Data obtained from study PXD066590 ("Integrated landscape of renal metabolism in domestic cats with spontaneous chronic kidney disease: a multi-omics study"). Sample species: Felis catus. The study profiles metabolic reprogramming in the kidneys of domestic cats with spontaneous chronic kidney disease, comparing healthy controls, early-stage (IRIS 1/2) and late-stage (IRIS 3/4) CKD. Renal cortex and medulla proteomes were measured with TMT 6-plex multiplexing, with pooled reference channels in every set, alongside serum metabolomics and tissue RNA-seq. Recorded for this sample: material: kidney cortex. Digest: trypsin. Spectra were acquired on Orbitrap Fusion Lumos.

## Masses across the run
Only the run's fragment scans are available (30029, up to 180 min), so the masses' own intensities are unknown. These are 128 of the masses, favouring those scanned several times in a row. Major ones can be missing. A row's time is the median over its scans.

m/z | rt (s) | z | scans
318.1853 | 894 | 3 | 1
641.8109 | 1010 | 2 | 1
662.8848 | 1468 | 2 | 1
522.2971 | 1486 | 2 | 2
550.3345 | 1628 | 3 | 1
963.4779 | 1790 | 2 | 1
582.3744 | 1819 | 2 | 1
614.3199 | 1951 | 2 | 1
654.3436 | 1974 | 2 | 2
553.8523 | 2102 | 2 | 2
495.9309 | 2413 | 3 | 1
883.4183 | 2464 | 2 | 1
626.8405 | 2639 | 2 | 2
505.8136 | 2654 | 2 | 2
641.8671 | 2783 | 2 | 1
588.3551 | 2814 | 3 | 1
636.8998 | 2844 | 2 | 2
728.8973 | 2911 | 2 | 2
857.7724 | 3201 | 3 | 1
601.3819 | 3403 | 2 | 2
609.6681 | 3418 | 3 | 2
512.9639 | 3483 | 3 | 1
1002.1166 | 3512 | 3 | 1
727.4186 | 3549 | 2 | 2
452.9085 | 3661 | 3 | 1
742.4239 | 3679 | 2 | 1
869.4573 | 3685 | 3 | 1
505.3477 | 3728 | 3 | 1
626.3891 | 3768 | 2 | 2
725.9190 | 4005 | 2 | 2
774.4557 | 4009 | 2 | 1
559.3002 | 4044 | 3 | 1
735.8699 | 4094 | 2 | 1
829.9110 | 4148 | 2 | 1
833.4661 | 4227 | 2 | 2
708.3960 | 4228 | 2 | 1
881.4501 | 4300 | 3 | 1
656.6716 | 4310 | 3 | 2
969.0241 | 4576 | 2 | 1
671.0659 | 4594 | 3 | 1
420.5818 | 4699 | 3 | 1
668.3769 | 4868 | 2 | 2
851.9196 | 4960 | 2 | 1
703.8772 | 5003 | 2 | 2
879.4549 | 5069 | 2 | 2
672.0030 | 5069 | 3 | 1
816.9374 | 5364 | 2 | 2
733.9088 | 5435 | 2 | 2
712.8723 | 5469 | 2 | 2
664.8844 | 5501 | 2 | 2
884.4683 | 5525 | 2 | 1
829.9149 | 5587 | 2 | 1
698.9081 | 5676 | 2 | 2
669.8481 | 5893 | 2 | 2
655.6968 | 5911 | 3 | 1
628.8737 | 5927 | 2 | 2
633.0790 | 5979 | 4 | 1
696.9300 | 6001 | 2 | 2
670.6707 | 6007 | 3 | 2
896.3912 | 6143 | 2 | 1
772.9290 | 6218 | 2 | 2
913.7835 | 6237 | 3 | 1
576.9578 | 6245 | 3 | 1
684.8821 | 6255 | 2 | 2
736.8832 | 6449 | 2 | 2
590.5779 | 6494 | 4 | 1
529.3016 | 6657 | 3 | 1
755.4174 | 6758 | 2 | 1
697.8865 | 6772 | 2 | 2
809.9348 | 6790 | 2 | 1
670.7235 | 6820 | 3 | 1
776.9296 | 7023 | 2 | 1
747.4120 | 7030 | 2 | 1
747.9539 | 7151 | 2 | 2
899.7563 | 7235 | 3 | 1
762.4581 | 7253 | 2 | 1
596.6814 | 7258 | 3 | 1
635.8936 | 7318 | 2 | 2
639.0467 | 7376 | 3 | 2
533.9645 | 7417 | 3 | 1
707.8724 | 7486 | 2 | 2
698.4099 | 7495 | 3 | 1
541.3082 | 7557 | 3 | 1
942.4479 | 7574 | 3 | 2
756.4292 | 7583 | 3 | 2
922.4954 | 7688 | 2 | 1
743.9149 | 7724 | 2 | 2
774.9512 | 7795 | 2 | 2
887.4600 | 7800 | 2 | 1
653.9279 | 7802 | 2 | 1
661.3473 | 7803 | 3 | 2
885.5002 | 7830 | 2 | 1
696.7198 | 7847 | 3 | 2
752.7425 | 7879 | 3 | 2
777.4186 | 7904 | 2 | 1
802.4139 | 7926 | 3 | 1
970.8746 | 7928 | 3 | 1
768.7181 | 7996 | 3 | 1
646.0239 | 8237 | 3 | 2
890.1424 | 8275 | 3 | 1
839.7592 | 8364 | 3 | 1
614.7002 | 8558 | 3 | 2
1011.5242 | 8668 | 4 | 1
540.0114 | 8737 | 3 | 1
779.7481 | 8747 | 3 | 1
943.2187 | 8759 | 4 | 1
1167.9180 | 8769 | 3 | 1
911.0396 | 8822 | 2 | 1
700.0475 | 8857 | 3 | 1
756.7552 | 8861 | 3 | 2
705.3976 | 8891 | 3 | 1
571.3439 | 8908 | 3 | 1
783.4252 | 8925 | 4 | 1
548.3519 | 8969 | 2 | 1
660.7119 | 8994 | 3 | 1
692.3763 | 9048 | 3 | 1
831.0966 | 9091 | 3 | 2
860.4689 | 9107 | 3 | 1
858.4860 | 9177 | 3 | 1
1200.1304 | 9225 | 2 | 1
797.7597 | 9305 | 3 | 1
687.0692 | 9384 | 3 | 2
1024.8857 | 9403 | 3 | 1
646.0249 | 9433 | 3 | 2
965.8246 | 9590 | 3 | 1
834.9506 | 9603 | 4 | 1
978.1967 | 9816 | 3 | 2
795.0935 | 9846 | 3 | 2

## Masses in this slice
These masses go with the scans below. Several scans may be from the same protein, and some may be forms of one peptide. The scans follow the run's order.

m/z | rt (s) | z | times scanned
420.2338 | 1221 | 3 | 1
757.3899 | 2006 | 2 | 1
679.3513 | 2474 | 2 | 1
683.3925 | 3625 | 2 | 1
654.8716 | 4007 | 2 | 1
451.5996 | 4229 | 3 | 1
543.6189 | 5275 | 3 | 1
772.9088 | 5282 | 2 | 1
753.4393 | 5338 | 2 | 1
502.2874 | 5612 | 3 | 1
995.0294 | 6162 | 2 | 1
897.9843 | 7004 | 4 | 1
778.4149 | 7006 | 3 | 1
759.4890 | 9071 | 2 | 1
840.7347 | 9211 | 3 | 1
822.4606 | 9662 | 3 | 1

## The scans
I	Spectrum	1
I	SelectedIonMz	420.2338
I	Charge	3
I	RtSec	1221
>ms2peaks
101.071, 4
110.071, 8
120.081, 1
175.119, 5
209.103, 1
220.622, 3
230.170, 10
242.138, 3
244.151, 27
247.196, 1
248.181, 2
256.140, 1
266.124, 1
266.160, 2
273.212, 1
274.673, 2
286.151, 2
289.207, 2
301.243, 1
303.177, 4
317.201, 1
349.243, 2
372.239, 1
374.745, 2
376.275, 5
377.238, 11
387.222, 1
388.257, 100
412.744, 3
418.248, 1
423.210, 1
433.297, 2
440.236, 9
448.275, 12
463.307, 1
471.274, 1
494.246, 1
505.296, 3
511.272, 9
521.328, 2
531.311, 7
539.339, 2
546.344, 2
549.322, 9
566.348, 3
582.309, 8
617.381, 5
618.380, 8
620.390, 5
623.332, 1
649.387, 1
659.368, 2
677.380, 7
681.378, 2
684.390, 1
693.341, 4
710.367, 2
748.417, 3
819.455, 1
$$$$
Fragment ions: y_1 (175.12) | y_2 (303.18) | y_3 (440.24) | y_3++ (220.62) | y_4 (511.27) | y_4++ (256.14) | y_5 (582.31) | y_6 (710.37) | b_1 (377.24) | b_2 (448.28) | b_3 (549.32) | b_4 (677.38) | b_5 (748.42) | b_6 (819.46) | y_2-NH3 (286.15) | y_3-NH3 (423.21) | y_4-NH3 (494.25) | y_6-NH3 (693.34) | b_3-H2O (531.31) | b_4-H2O (659.37) | a_1 (349.24) | a_3 (521.33) | a_4 (649.39) | imm(Q) (101.07) | imm(H) (110.07) | imm(F) (120.08) | intact tag (230.17)
Call: (+229.16)-FATQAAHQR
Chance of being right: 0.99
Could also be: none in contention
From: C2 domain-containing protein (CPNE1, A0ABI7ZVQ2)

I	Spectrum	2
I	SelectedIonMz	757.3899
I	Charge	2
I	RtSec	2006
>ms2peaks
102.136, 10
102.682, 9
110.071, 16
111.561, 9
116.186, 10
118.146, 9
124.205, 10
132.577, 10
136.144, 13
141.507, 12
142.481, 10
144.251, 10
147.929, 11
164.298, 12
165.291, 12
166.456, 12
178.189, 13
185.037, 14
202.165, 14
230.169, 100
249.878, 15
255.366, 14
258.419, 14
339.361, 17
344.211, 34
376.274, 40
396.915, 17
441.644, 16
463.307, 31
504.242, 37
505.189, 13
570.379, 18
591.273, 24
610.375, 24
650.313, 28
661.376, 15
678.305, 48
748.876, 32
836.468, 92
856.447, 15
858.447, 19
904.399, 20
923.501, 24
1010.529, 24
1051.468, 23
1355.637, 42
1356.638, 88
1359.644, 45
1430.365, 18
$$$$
Fragment ions: y_1 (376.27) | y_2 (463.31) | y_3 (610.38) | y_5 (836.47) | y_6 (923.50) | y_7 (1010.53) | b_1 (344.21) | b_2 (504.24) | b_3 (591.27) | b_4 (678.31) | b_6 (904.40) | b_7 (1051.47) | a_4 (650.31) | precursor-NH3++ (748.88) | intact tag (230.17)
Call: (+229.16)-NC(+57.02)SSPEFSK(+229.16)
Chance of being right: 0.99
Could also be: none in contention
From: C2 domain-containing protein (CPNE1, A0ABI7ZVQ2)

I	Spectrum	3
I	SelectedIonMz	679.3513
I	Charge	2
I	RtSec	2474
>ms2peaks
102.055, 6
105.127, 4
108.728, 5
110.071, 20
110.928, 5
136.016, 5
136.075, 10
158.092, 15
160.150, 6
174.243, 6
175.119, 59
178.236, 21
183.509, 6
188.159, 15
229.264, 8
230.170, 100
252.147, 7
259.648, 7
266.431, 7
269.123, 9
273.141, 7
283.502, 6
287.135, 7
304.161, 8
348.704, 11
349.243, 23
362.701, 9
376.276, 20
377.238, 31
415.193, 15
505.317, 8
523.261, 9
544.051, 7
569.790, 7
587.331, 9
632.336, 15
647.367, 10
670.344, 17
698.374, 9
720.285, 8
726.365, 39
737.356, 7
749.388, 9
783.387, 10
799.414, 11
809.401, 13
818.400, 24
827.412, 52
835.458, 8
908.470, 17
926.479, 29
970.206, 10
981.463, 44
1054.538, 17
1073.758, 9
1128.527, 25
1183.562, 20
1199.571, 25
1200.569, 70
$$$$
Fragment ions: y_1 (175.12) | y_2 (304.16) | y_5 (632.34) | y_7 (818.40) | y_8 (981.46) | b_1 (377.24) | b_4 (726.37) | b_5 (827.41) | b_6 (926.48) | b_7 (1054.54) | y_1-NH3 (158.09) | y_2-NH3 (287.14) | y_3-NH3 (415.19) | b_5-H2O (809.40) | b_6-H2O (908.47) | a_1 (349.24) | a_4 (698.37) | a_5 (799.41) | precursor-H2O++ (670.34) | imm(E) (102.06) | imm(Y) (136.08) | intact tag (230.17)
Call: (+229.16)-FYGETVQER
Chance of being right: 0.99
Could also be: none in contention
From: Complex I assembly factor TIMMDC1, mitochondrial (A0ABI7Y7D1)

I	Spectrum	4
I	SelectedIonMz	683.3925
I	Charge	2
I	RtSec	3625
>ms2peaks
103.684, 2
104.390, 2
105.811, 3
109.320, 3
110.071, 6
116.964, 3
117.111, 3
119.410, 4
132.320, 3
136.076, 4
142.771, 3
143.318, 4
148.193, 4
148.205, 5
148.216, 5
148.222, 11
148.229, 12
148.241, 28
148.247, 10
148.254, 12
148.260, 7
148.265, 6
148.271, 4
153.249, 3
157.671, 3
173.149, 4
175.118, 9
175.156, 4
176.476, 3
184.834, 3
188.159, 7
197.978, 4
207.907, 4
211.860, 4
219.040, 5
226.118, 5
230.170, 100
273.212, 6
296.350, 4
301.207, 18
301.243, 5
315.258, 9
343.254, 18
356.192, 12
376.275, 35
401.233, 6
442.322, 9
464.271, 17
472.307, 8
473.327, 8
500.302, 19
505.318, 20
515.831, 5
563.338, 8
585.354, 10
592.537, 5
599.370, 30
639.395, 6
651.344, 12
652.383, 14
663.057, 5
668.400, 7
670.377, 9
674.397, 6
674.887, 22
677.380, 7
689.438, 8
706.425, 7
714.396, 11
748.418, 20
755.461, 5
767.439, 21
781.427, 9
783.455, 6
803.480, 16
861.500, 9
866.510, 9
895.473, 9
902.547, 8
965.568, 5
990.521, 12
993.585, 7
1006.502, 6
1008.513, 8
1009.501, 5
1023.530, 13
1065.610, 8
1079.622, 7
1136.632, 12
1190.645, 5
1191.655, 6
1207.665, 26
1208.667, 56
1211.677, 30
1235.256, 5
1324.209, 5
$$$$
Fragment ions: y_1 (376.28) | y_2 (505.32) | y_3 (652.38) | y_4 (781.43) | y_5 (895.47) | y_6 (1023.53) | b_1 (343.25) | b_3 (585.35) | b_4 (714.40) | y_6-NH3 (1006.50) | a_1 (315.26) | intact tag (230.17)
Call: (+229.16)-IQNEFEK(+229.16)
Chance of being right: 0.99
Could also be: none in contention
From: Matrin-type domain-containing protein (SF3A3, A0ABI8AKW4)

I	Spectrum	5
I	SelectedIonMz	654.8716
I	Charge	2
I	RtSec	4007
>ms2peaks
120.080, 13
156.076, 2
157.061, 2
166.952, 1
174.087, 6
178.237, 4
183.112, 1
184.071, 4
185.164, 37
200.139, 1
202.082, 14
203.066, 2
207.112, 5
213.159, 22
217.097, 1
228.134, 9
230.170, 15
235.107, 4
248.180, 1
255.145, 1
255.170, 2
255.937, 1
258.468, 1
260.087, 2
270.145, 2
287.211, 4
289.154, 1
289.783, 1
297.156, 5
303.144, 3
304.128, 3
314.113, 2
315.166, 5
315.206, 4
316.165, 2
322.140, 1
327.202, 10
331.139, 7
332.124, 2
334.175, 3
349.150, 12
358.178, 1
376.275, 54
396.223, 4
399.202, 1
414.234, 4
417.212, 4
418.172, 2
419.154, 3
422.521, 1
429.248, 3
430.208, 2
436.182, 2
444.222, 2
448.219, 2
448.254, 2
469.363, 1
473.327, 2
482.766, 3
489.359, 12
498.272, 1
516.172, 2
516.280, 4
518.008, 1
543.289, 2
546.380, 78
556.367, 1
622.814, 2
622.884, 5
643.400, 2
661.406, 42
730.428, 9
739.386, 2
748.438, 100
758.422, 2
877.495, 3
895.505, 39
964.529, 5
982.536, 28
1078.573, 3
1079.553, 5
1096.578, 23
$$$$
Fragment ions: y_1 (376.28) | y_2 (489.36) | y_3 (546.38) | y_4 (661.41) | y_5 (748.44) | y_6 (895.51) | y_6++ (448.25) | y_7 (982.54) | y_8 (1096.58) | b_2 (213.16) | b_3 (327.20) | b_4 (414.23) | y_4-H2O (643.40) | y_5-H2O (730.43) | y_6-H2O (877.50) | y_7-H2O (964.53) | y_7-H2O++ (482.77) | y_8-H2O (1078.57) | y_8-NH3 (1079.55) | b_4-H2O (396.22) | b_5-H2O (543.29) | a_2 (185.16) | int. NS-CO (174.09) | int. NS-H2O (184.07) | int. LN-CO (200.14) | int. NS (202.08) | int. SD (203.07) | int. SF-CO (207.11) | int. SF-H2O (217.10) | int. LN (228.13) | int. SF (235.11) | int. SDG (260.09) | int. LNS-H2O (297.16) | int. SFS-H2O (304.13) | int. LNS (315.17) | int. SFS (322.14) | int. NSF-H2O (331.14) | int. NSF (349.15) | int. NSFS (436.18) | imm(F) (120.08) | intact tag (230.17)
Call: VLNSFSDGLK(+229.16)
Chance of being right: 0.99
Could also be: none in contention
From: Hemoglobin subunit beta-A/B (HBB, P07412) (or a close relative)

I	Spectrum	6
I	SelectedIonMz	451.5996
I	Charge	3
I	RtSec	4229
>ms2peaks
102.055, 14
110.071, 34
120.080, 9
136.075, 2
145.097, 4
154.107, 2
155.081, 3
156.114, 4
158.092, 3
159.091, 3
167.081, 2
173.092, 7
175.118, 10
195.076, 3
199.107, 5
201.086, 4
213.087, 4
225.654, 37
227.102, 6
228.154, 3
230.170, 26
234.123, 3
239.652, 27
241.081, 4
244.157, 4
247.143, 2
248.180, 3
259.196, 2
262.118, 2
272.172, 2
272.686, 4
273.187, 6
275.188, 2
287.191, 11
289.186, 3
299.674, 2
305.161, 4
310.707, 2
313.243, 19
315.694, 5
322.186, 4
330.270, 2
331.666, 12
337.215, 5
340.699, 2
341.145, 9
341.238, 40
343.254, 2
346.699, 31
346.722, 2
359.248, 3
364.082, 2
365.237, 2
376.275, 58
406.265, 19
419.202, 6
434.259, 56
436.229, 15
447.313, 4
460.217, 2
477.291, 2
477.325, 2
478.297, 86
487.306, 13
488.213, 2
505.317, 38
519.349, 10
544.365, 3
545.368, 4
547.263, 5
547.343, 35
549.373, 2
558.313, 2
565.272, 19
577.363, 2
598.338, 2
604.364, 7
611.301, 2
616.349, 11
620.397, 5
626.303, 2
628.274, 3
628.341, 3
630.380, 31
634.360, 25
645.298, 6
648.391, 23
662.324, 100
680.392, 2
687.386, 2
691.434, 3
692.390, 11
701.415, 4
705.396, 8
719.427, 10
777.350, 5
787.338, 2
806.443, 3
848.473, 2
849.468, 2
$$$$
Fragment ions: y_1 (376.28) | y_2 (505.32) | y_3 (634.36) | y_4 (705.40) | y_5 (806.44) | b_1 (287.19) | b_2 (434.26) | b_3 (547.34) | b_4 (648.39) | b_5 (719.43) | b_6 (848.47) | y_1-NH3 (359.25) | y_2-H2O (487.31) | y_2-H2O++ (244.16) | y_3-H2O (616.35) | y_4-H2O (687.39) | b_4-H2O (630.38) | b_5-H2O (701.42) | a_1 (259.20) | a_2 (406.27) | a_3 (519.35) | a_4 (620.40) | a_5 (691.43) | imm(E) (102.06) | imm(F) (120.08) | intact tag (230.17)
Call: (+229.16)-GFLTAEEK(+229.16)
Chance of being right: 0.99
Could also be: none in contention
From: Hemoglobin subunit beta-A/B (HBB, P07412) (or a close relative)

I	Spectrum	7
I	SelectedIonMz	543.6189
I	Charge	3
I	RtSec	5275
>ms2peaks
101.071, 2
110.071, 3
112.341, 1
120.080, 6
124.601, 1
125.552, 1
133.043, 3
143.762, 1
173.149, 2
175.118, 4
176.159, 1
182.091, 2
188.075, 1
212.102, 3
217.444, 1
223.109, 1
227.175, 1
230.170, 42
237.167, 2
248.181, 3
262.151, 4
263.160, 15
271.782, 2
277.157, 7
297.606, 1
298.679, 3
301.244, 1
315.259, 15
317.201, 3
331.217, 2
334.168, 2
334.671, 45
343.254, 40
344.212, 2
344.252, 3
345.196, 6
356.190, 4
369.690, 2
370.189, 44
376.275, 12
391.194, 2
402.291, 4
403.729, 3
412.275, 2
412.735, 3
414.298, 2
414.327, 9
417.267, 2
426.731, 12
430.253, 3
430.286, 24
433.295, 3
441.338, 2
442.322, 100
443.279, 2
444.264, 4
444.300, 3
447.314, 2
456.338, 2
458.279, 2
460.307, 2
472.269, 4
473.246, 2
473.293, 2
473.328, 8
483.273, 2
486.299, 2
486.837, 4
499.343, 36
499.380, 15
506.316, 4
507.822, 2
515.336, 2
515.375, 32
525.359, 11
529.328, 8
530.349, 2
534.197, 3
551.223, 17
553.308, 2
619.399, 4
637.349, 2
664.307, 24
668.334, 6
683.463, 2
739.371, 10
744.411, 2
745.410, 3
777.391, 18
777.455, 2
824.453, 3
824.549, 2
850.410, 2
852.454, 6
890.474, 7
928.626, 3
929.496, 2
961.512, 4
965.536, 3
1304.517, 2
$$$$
Fragment ions: y_1 (175.12) | y_2 (262.15) | y_3 (391.19) | y_4 (551.22) | y_5 (664.31) | y_6 (777.39) | y_7 (890.47) | y_8 (961.51) | b_2 (553.31) | b_2++ (277.16) | b_3 (668.33) | b_3++ (334.67) | b_4 (739.37) | b_4++ (370.19) | b_5 (852.45) | b_5++ (426.73) | b_6 (965.54) | b_6++ (483.27) | y_4-NH3 (534.20) | imm(H) (110.07) | imm(C(cam)) (133.04) | intact tag (230.17)
Call: (+229.16)-WHDALLLC(+57.02)ESR
Chance of being right: 0.99
Could also be: none in contention
From: Mannose receptor C type 2 (MRC2, A0ABI7YSA7)

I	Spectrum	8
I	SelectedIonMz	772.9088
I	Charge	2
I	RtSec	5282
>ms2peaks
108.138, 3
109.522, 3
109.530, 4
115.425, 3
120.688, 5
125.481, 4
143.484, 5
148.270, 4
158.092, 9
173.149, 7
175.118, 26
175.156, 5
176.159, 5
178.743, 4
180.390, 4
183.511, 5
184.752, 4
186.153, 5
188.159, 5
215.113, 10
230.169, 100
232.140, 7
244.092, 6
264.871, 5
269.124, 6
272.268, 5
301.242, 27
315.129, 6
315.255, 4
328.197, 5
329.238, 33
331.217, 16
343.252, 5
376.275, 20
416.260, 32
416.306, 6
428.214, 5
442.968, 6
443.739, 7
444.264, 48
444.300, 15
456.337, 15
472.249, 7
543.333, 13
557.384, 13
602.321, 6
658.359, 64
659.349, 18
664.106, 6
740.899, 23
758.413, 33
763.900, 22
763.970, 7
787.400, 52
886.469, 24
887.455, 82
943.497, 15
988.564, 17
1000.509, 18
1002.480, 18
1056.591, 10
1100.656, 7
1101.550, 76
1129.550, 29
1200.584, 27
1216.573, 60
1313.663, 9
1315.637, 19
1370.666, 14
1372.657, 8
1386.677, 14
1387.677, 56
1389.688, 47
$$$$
Fragment ions: y_1 (175.12) | y_2 (232.14) | y_4 (416.26) | y_6 (602.32) | y_7 (659.35) | y_8 (758.41) | y_9 (887.46) | y_10 (1002.48) | y_11 (1101.55) | y_12 (1216.57) | b_1 (329.24) | b_2 (444.26) | b_3 (543.33) | b_4 (658.36) | b_5 (787.40) | b_6 (886.47) | b_7 (943.50) | b_8 (1000.51) | b_9 (1129.55) | b_10 (1200.58) | b_11 (1313.66) | y_1-NH3 (158.09) | y_2-NH3 (215.11) | y_3-NH3 (328.20) | a_1 (301.24) | precursor-H2O++ (763.90) | int. GGE (244.09) | int. GGEA (315.13) | intact tag (230.17)
Call: (+229.16)-VN(+0.98)VDEVGGEALGR
Chance of being right: 0.99
Could also be: none in contention
From: Hemoglobin subunit beta-A/B (HBB, P07412) (or a close relative)

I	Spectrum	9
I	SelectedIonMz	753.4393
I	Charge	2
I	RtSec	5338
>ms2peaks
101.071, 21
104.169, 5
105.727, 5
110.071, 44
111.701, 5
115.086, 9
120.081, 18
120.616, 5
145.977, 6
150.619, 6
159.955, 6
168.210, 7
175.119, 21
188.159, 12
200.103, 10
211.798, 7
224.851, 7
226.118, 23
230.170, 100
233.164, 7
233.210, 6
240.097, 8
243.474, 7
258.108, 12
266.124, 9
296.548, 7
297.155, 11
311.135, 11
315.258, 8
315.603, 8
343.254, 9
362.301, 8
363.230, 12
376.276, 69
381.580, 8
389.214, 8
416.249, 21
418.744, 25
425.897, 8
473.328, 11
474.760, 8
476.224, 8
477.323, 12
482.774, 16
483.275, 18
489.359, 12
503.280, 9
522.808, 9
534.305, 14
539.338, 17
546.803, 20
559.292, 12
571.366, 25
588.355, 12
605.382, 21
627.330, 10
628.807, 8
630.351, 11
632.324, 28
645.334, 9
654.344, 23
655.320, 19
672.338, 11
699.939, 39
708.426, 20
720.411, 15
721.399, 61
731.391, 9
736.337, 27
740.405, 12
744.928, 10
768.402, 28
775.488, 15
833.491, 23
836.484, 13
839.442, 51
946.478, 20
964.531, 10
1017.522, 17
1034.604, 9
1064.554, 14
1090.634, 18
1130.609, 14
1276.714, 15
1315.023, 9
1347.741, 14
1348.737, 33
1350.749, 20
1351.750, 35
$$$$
Fragment ions: y_1 (376.28) | y_2 (489.36) | y_5 (775.49) | y_8 (1090.63) | b_1 (416.25) | b_2 (503.28) | b_3 (632.32) | b_4 (731.39) | b_6 (946.48) | b_7 (1017.52) | b_8 (1130.61) | precursor-NH3++ (744.93) | intact tag (230.17)
Call: (+229.16)-WSEVNTAIK(+229.16)
Chance of being right: 0.99
Could also be: none in contention
From: ribose-5-phosphate isomerase (RPIA, A0ABI7W089)

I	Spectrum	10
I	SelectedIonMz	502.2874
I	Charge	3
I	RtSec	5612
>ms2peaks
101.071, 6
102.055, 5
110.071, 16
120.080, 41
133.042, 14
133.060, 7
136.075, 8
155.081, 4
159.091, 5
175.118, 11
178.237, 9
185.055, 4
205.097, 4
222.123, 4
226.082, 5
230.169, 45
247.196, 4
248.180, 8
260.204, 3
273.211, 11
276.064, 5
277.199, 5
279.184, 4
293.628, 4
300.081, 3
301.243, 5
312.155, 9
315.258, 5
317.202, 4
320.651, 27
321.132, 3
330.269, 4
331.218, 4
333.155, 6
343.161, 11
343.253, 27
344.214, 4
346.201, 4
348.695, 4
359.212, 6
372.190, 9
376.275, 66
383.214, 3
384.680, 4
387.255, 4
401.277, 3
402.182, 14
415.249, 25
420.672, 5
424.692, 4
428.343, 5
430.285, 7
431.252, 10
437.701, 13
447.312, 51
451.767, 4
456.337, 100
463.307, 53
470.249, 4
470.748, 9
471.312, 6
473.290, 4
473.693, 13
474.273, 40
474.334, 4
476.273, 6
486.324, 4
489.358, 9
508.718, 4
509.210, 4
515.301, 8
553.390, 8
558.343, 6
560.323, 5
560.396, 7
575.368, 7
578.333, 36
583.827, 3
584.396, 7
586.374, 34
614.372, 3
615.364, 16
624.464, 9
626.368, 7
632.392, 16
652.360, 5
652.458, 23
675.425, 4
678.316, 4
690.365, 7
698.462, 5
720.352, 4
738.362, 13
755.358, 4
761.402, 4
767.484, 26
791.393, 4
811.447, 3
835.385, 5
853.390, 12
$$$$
Fragment ions: y_1 (376.28) | y_2 (463.31) | y_3 (578.33) | y_4 (738.36) | y_5 (853.39) | b_1 (343.25) | b_2 (456.34) | b_3 (553.39) | b_4 (652.46) | b_5 (767.48) | y_3-H2O (560.32) | y_4-H2O (720.35) | y_5-H2O (835.39) | a_1 (315.26) | a_2 (428.34) | a_4 (624.46) | int. PVD (312.16) | imm(C(cam)) (133.04) | intact tag (230.17)
Call: (+229.16)-LLPVDC(+57.02)DSK(+229.16)
Chance of being right: 0.99
Could also be: none in contention
From: LEM domain-containing protein (LEMD2, A0ABI7YTS9)

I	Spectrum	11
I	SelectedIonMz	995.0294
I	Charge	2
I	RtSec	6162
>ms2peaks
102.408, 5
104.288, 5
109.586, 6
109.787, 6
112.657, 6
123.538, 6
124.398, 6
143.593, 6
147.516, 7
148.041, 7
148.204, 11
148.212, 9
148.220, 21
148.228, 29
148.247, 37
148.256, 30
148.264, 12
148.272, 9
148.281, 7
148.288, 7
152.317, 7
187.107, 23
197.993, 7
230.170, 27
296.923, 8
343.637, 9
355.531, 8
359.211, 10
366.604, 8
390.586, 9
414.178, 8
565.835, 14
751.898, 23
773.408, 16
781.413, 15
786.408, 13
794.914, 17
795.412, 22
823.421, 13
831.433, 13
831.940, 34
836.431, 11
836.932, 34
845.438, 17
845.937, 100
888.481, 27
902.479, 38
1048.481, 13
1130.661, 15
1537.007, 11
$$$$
Fragment ions: y_2 (187.11) | b_1 (359.21) | b_4 (773.41) | b_5 (1130.66) | b_9++ (794.91) | b_10++ (845.44) | b_9-NH3++ (786.41) | b_10-H2O++ (836.43) | b_10-NH3++ (836.93) | intact tag (230.17) | b_9++ isotope (795.41)
Call: (+229.16)-EWVEK(+229.16)PNC(+57.02)STLPA
Chance of being right: 0.99
Could also be: none in contention
From: NAD(+) diphosphatase (NUDT13, A0ABI7ZQ66)

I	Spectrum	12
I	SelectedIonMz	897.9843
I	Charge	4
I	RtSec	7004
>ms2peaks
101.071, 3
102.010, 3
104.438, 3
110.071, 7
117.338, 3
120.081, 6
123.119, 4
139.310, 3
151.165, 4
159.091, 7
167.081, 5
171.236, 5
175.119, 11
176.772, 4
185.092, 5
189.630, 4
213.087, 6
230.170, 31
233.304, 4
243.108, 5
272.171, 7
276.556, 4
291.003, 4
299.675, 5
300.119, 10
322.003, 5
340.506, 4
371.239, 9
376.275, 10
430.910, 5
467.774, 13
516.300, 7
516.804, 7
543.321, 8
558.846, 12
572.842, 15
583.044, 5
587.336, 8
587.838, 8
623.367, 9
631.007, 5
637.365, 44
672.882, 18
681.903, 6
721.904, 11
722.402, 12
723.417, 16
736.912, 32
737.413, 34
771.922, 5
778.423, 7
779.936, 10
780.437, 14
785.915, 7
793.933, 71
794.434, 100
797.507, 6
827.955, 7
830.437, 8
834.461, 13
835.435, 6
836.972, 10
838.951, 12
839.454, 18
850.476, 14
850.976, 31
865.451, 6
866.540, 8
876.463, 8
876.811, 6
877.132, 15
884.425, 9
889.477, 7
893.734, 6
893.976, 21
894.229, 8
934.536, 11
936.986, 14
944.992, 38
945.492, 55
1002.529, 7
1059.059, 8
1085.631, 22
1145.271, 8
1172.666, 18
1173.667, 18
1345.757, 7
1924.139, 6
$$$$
Fragment ions: y_1 (175.12) | y_3 (371.24) | y_7 (1085.63) | y_7++ (543.32) | y_8 (1172.67) | y_11++ (721.90) | y_13++ (838.95) | y_15++ (944.99) | b_4 (934.54) | b_4++ (467.77) | b_5++ (516.30) | b_6++ (572.84) | b_7++ (637.37) | b_8++ (672.88) | b_9++ (736.91) | b_10++ (793.93) | b_11++ (850.48) | y_13-NH3++ (830.44) | int. PDS (300.12) | imm(Q) (101.07) | imm(F) (120.08) | intact tag (230.17) | b_5++ isotope (516.80) | y_11++ isotope (722.40) | b_9++ isotope (737.41) | b_10++ isotope (794.43) | y_13++ isotope (839.45) | b_11++ isotope (850.98) | y_15++ isotope (945.49) | y_8 isotope (1173.67)
Call: (+229.16)-SMK(+229.16)EPLEAQNIPDSFGNVSPEMK(+229.16)PVR with an M+1 precursor
Chance of being right: 0.98
Could also be: none in contention
From: Cystatin LXN-type domain-containing protein (LXN, A0ABI7WYP2)

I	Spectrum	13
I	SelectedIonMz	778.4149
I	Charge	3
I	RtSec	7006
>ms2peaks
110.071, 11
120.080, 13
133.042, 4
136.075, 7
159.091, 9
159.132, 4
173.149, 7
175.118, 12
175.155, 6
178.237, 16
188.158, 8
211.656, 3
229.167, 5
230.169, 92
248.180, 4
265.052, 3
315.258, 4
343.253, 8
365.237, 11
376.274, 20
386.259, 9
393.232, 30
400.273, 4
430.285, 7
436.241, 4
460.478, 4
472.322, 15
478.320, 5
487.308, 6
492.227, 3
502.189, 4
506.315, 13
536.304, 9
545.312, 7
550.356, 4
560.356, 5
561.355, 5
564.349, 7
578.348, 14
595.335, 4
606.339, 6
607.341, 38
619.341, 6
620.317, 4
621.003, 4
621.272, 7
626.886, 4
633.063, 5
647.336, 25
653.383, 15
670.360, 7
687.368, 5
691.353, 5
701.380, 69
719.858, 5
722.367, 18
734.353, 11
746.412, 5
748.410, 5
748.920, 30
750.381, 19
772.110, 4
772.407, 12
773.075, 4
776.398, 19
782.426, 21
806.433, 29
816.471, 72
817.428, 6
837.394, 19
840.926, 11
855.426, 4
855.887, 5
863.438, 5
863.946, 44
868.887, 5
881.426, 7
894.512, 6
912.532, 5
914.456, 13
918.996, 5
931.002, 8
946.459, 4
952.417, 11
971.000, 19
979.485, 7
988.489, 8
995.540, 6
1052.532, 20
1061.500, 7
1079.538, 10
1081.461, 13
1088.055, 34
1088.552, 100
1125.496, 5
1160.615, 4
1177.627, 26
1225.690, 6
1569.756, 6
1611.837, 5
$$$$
Fragment ions: y_1 (376.27) | y_2 (536.30) | y_3 (607.34) | y_4 (722.37) | y_5 (837.39) | y_6 (952.42) | y_7 (1081.46) | y_8++ (719.86) | y_9++ (776.40) | y_10++ (840.93) | y_11++ (914.46) | y_12++ (971.00) | b_1 (393.23) | b_2 (506.32) | b_3 (653.38) | b_4 (782.43) | b_6++ (626.89) | b_8++ (748.92) | b_9++ (806.43) | b_10++ (863.95) | b_12++ (979.49) | b_10-NH3++ (855.43) | a_1 (365.24) | a_2 (478.32) | precursor-H2O+++ (772.41) | imm(F) (120.08) | imm(C(cam)) (133.04) | imm(Y) (136.08) | intact tag (230.17)
Call: (+229.16)-YLFELK(+229.16)EDDDAC(+57.02)K(+229.16)
Chance of being right: 0.99
Could also be: none in contention
From: NAD(+) diphosphatase (NUDT13, A0ABI7ZQ66)

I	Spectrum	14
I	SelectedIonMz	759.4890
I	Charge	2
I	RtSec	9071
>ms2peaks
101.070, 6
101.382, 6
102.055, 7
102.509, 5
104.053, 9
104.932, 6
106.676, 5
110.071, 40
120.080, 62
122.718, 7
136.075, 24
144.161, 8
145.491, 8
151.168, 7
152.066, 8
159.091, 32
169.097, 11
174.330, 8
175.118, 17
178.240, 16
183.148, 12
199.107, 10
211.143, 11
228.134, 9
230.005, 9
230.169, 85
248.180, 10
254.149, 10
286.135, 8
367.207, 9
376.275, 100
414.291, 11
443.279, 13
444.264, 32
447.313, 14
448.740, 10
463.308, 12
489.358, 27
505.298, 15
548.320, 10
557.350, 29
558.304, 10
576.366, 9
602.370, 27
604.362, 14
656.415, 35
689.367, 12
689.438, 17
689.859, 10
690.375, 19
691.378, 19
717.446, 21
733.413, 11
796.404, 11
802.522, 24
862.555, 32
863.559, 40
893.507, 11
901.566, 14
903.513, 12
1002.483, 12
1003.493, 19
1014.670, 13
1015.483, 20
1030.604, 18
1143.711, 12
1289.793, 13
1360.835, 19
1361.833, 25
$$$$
Fragment ions: y_1 (376.28) | y_2 (489.36) | y_5 (862.56) | b_2 (444.26) | b_3 (557.35) | b_4 (656.42) | imm(Y) (136.08) | intact tag (230.17)
Call: (+229.16)-VDLVPYLLK(+229.16)
Chance of being right: 0.95
Could also be: none in contention
From: J domain-containing protein (DNAJC13, A0ABI8A840)

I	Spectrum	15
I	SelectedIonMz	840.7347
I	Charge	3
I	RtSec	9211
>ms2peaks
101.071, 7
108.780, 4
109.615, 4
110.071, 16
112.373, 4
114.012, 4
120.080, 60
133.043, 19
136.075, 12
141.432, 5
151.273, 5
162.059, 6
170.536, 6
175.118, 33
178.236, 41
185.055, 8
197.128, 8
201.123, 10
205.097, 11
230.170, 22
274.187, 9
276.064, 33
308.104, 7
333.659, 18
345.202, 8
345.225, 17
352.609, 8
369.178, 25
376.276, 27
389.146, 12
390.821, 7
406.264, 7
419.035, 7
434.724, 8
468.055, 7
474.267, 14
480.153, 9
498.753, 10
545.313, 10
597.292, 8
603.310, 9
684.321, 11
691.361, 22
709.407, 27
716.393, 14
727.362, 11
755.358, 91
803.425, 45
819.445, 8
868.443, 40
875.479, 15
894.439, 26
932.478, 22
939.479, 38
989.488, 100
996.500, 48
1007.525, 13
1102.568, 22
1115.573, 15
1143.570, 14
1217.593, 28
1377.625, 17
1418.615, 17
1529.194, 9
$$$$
Fragment ions: y_1 (175.12) | y_2 (274.19) | y_3 (345.23) | y_4 (474.27) | y_5 (603.31) | y_6 (716.39) | y_7 (803.43) | y_9 (989.49) | y_10 (1102.57) | y_11 (1217.59) | y_12 (1377.63) | b_3 (597.29) | b_4 (684.32) | b_5 (755.36) | b_6 (868.44) | b_7 (939.48) | b_8 (996.50) | b_9 (1143.57) | b_11 (1418.62) | b_5-CH4SO (691.36) | b_7-CH4SO (875.48) | a_5 (727.36) | a_9 (1115.57) | int. SL (201.12) | int. GF (205.10) | int. C(+57.02)D (276.06) | int. FC(+57.02) (308.10) | int. C(+57.02)DI (389.15) | int. GFC(+57.02)D (480.15) | imm(F) (120.08) | imm(C(cam)) (133.04) | imm(Y) (136.08) | intact tag (230.17)
Call: (+229.16)-GM(+15.99)YSALAGFC(+57.02)DIGESLEEAVR
Chance of being right: 0.99
Could also be: none in contention
From: NAD(+) diphosphatase (NUDT13, A0ABI7ZQ66)

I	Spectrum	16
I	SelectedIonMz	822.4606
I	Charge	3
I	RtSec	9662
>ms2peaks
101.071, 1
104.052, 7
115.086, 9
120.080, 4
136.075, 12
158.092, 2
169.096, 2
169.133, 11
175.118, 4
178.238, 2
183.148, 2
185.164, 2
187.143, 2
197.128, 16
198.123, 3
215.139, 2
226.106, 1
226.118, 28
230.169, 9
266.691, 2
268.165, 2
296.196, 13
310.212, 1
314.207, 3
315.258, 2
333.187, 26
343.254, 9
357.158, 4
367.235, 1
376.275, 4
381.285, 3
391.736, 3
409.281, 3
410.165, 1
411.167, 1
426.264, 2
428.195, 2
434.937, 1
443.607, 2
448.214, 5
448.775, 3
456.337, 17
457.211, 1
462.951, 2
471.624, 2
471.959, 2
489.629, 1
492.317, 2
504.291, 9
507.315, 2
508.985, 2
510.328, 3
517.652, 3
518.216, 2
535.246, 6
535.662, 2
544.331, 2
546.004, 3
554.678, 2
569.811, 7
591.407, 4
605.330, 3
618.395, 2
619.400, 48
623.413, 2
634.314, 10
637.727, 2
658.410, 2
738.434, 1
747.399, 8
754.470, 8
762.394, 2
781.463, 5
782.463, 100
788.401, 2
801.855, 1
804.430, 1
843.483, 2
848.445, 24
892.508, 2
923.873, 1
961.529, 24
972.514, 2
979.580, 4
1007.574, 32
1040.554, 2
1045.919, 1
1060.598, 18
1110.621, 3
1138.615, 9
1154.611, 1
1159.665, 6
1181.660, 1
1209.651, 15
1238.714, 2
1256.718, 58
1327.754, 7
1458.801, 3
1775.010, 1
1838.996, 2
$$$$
Fragment ions: y_1 (175.12) | y_3 (333.19) | y_4 (448.21) | y_5 (535.25) | y_6 (634.31) | y_7 (747.40) | y_8 (848.45) | y_9 (961.53) | y_10 (1060.60) | y_11 (1159.67) | y_12 (1256.72) | y_13 (1327.75) | y_14 (1458.80) | b_1 (343.25) | b_2 (456.34) | b_3 (619.40) | b_4 (782.46) | b_6 (1007.57) | b_7 (1138.62) | b_8 (1209.65) | y_1-NH3 (158.09) | y_5-NH3 (518.22) | y_12-H2O (1238.71) | a_1 (315.26) | a_3 (591.41) | a_4 (754.47) | a_6 (979.58) | a_7 (1110.62) | a_8 (1181.66) | int. AP (169.10) | int. PV-CO (169.13) | int. IT-CO (187.14) | int. PV (197.13) | int. PQ-CO (198.12) | int. IT (215.14) | int. PQ (226.12) | int. APV (268.17) | int. PVV (296.20) | int. VIT (314.21) | int. PQM (357.16) | int. APVV (367.24) | int. PVVI (409.28) | int. PQMA (428.20) | int. PVVIT (510.33) | int. PVVITL (623.41) | imm(Q) (101.07) | imm(M) (104.05) | imm(Y) (136.08) | intact tag (230.17)
Call: (+229.16)-IIYYPQMAPVVITLVSDGTR
Chance of being right: 0.99
Could also be: none in contention
From: NAD(+) diphosphatase (NUDT13, A0ABI7ZQ66)

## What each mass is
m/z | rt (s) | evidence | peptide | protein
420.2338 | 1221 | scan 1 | (+229.16)-FATQAAHQR | CPNE1
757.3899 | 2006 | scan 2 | (+229.16)-NC(+57.02)SSPEFSK(+229.16) | CPNE1
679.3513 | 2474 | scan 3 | (+229.16)-FYGETVQER | Complex I assembly factor TIMMDC1, mitochondrial (A0ABI7Y7D1)
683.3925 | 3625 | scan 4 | (+229.16)-IQNEFEK(+229.16) | SF3A3
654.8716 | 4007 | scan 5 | VLNSFSDGLK(+229.16) | HBB (or a close relative)
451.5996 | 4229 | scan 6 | (+229.16)-GFLTAEEK(+229.16) | HBB (or a close relative)
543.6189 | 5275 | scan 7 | (+229.16)-WHDALLLC(+57.02)ESR | MRC2
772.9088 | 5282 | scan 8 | (+229.16)-VN(+0.98)VDEVGGEALGR | HBB (or a close relative)
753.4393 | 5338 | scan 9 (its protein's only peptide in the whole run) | (+229.16)-WSEVNTAIK(+229.16) | RPIA (rests on one peptide)
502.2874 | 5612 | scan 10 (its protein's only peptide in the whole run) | (+229.16)-LLPVDC(+57.02)DSK(+229.16) | LEMD2 (rests on one peptide)
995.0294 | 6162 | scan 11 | (+229.16)-EWVEK(+229.16)PNC(+57.02)STLPA | NUDT13
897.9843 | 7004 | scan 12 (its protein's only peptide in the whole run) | (+229.16)-SMK(+229.16)EPLEAQNIPDSFGNVSPEMK(+229.16)PVR with an M+1 precursor | LXN (rests on one peptide)
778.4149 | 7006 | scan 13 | (+229.16)-YLFELK(+229.16)EDDDAC(+57.02)K(+229.16) | NUDT13
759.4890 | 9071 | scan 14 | (+229.16)-VDLVPYLLK(+229.16) | DNAJC13
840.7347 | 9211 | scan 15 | (+229.16)-GM(+15.99)YSALAGFC(+57.02)DIGESLEEAVR | NUDT13
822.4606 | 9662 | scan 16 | (+229.16)-IIYYPQMAPVVITLVSDGTR | NUDT13

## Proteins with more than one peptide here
- Scans 1 and 2: 2 peptides of C2 domain-containing protein (CPNE1, A0ABI7ZVQ2). These scans cover residues 133-141 and 482-490 of its 618 residues.
- Scans 5, 6 and 8: 3 peptides of Hemoglobin subunit beta-A/B (HBB, P07412). These scans cover residues 1-8, 18-30 and 67-76 of its 146 residues.
- Scans 11, 13, 15 and 16: 4 peptides of NAD(+) diphosphatase (NUDT13, A0ABI7ZQ66). These scans cover residues 29-41, 192-211, 223-243 and 338-350 of its 350 residues.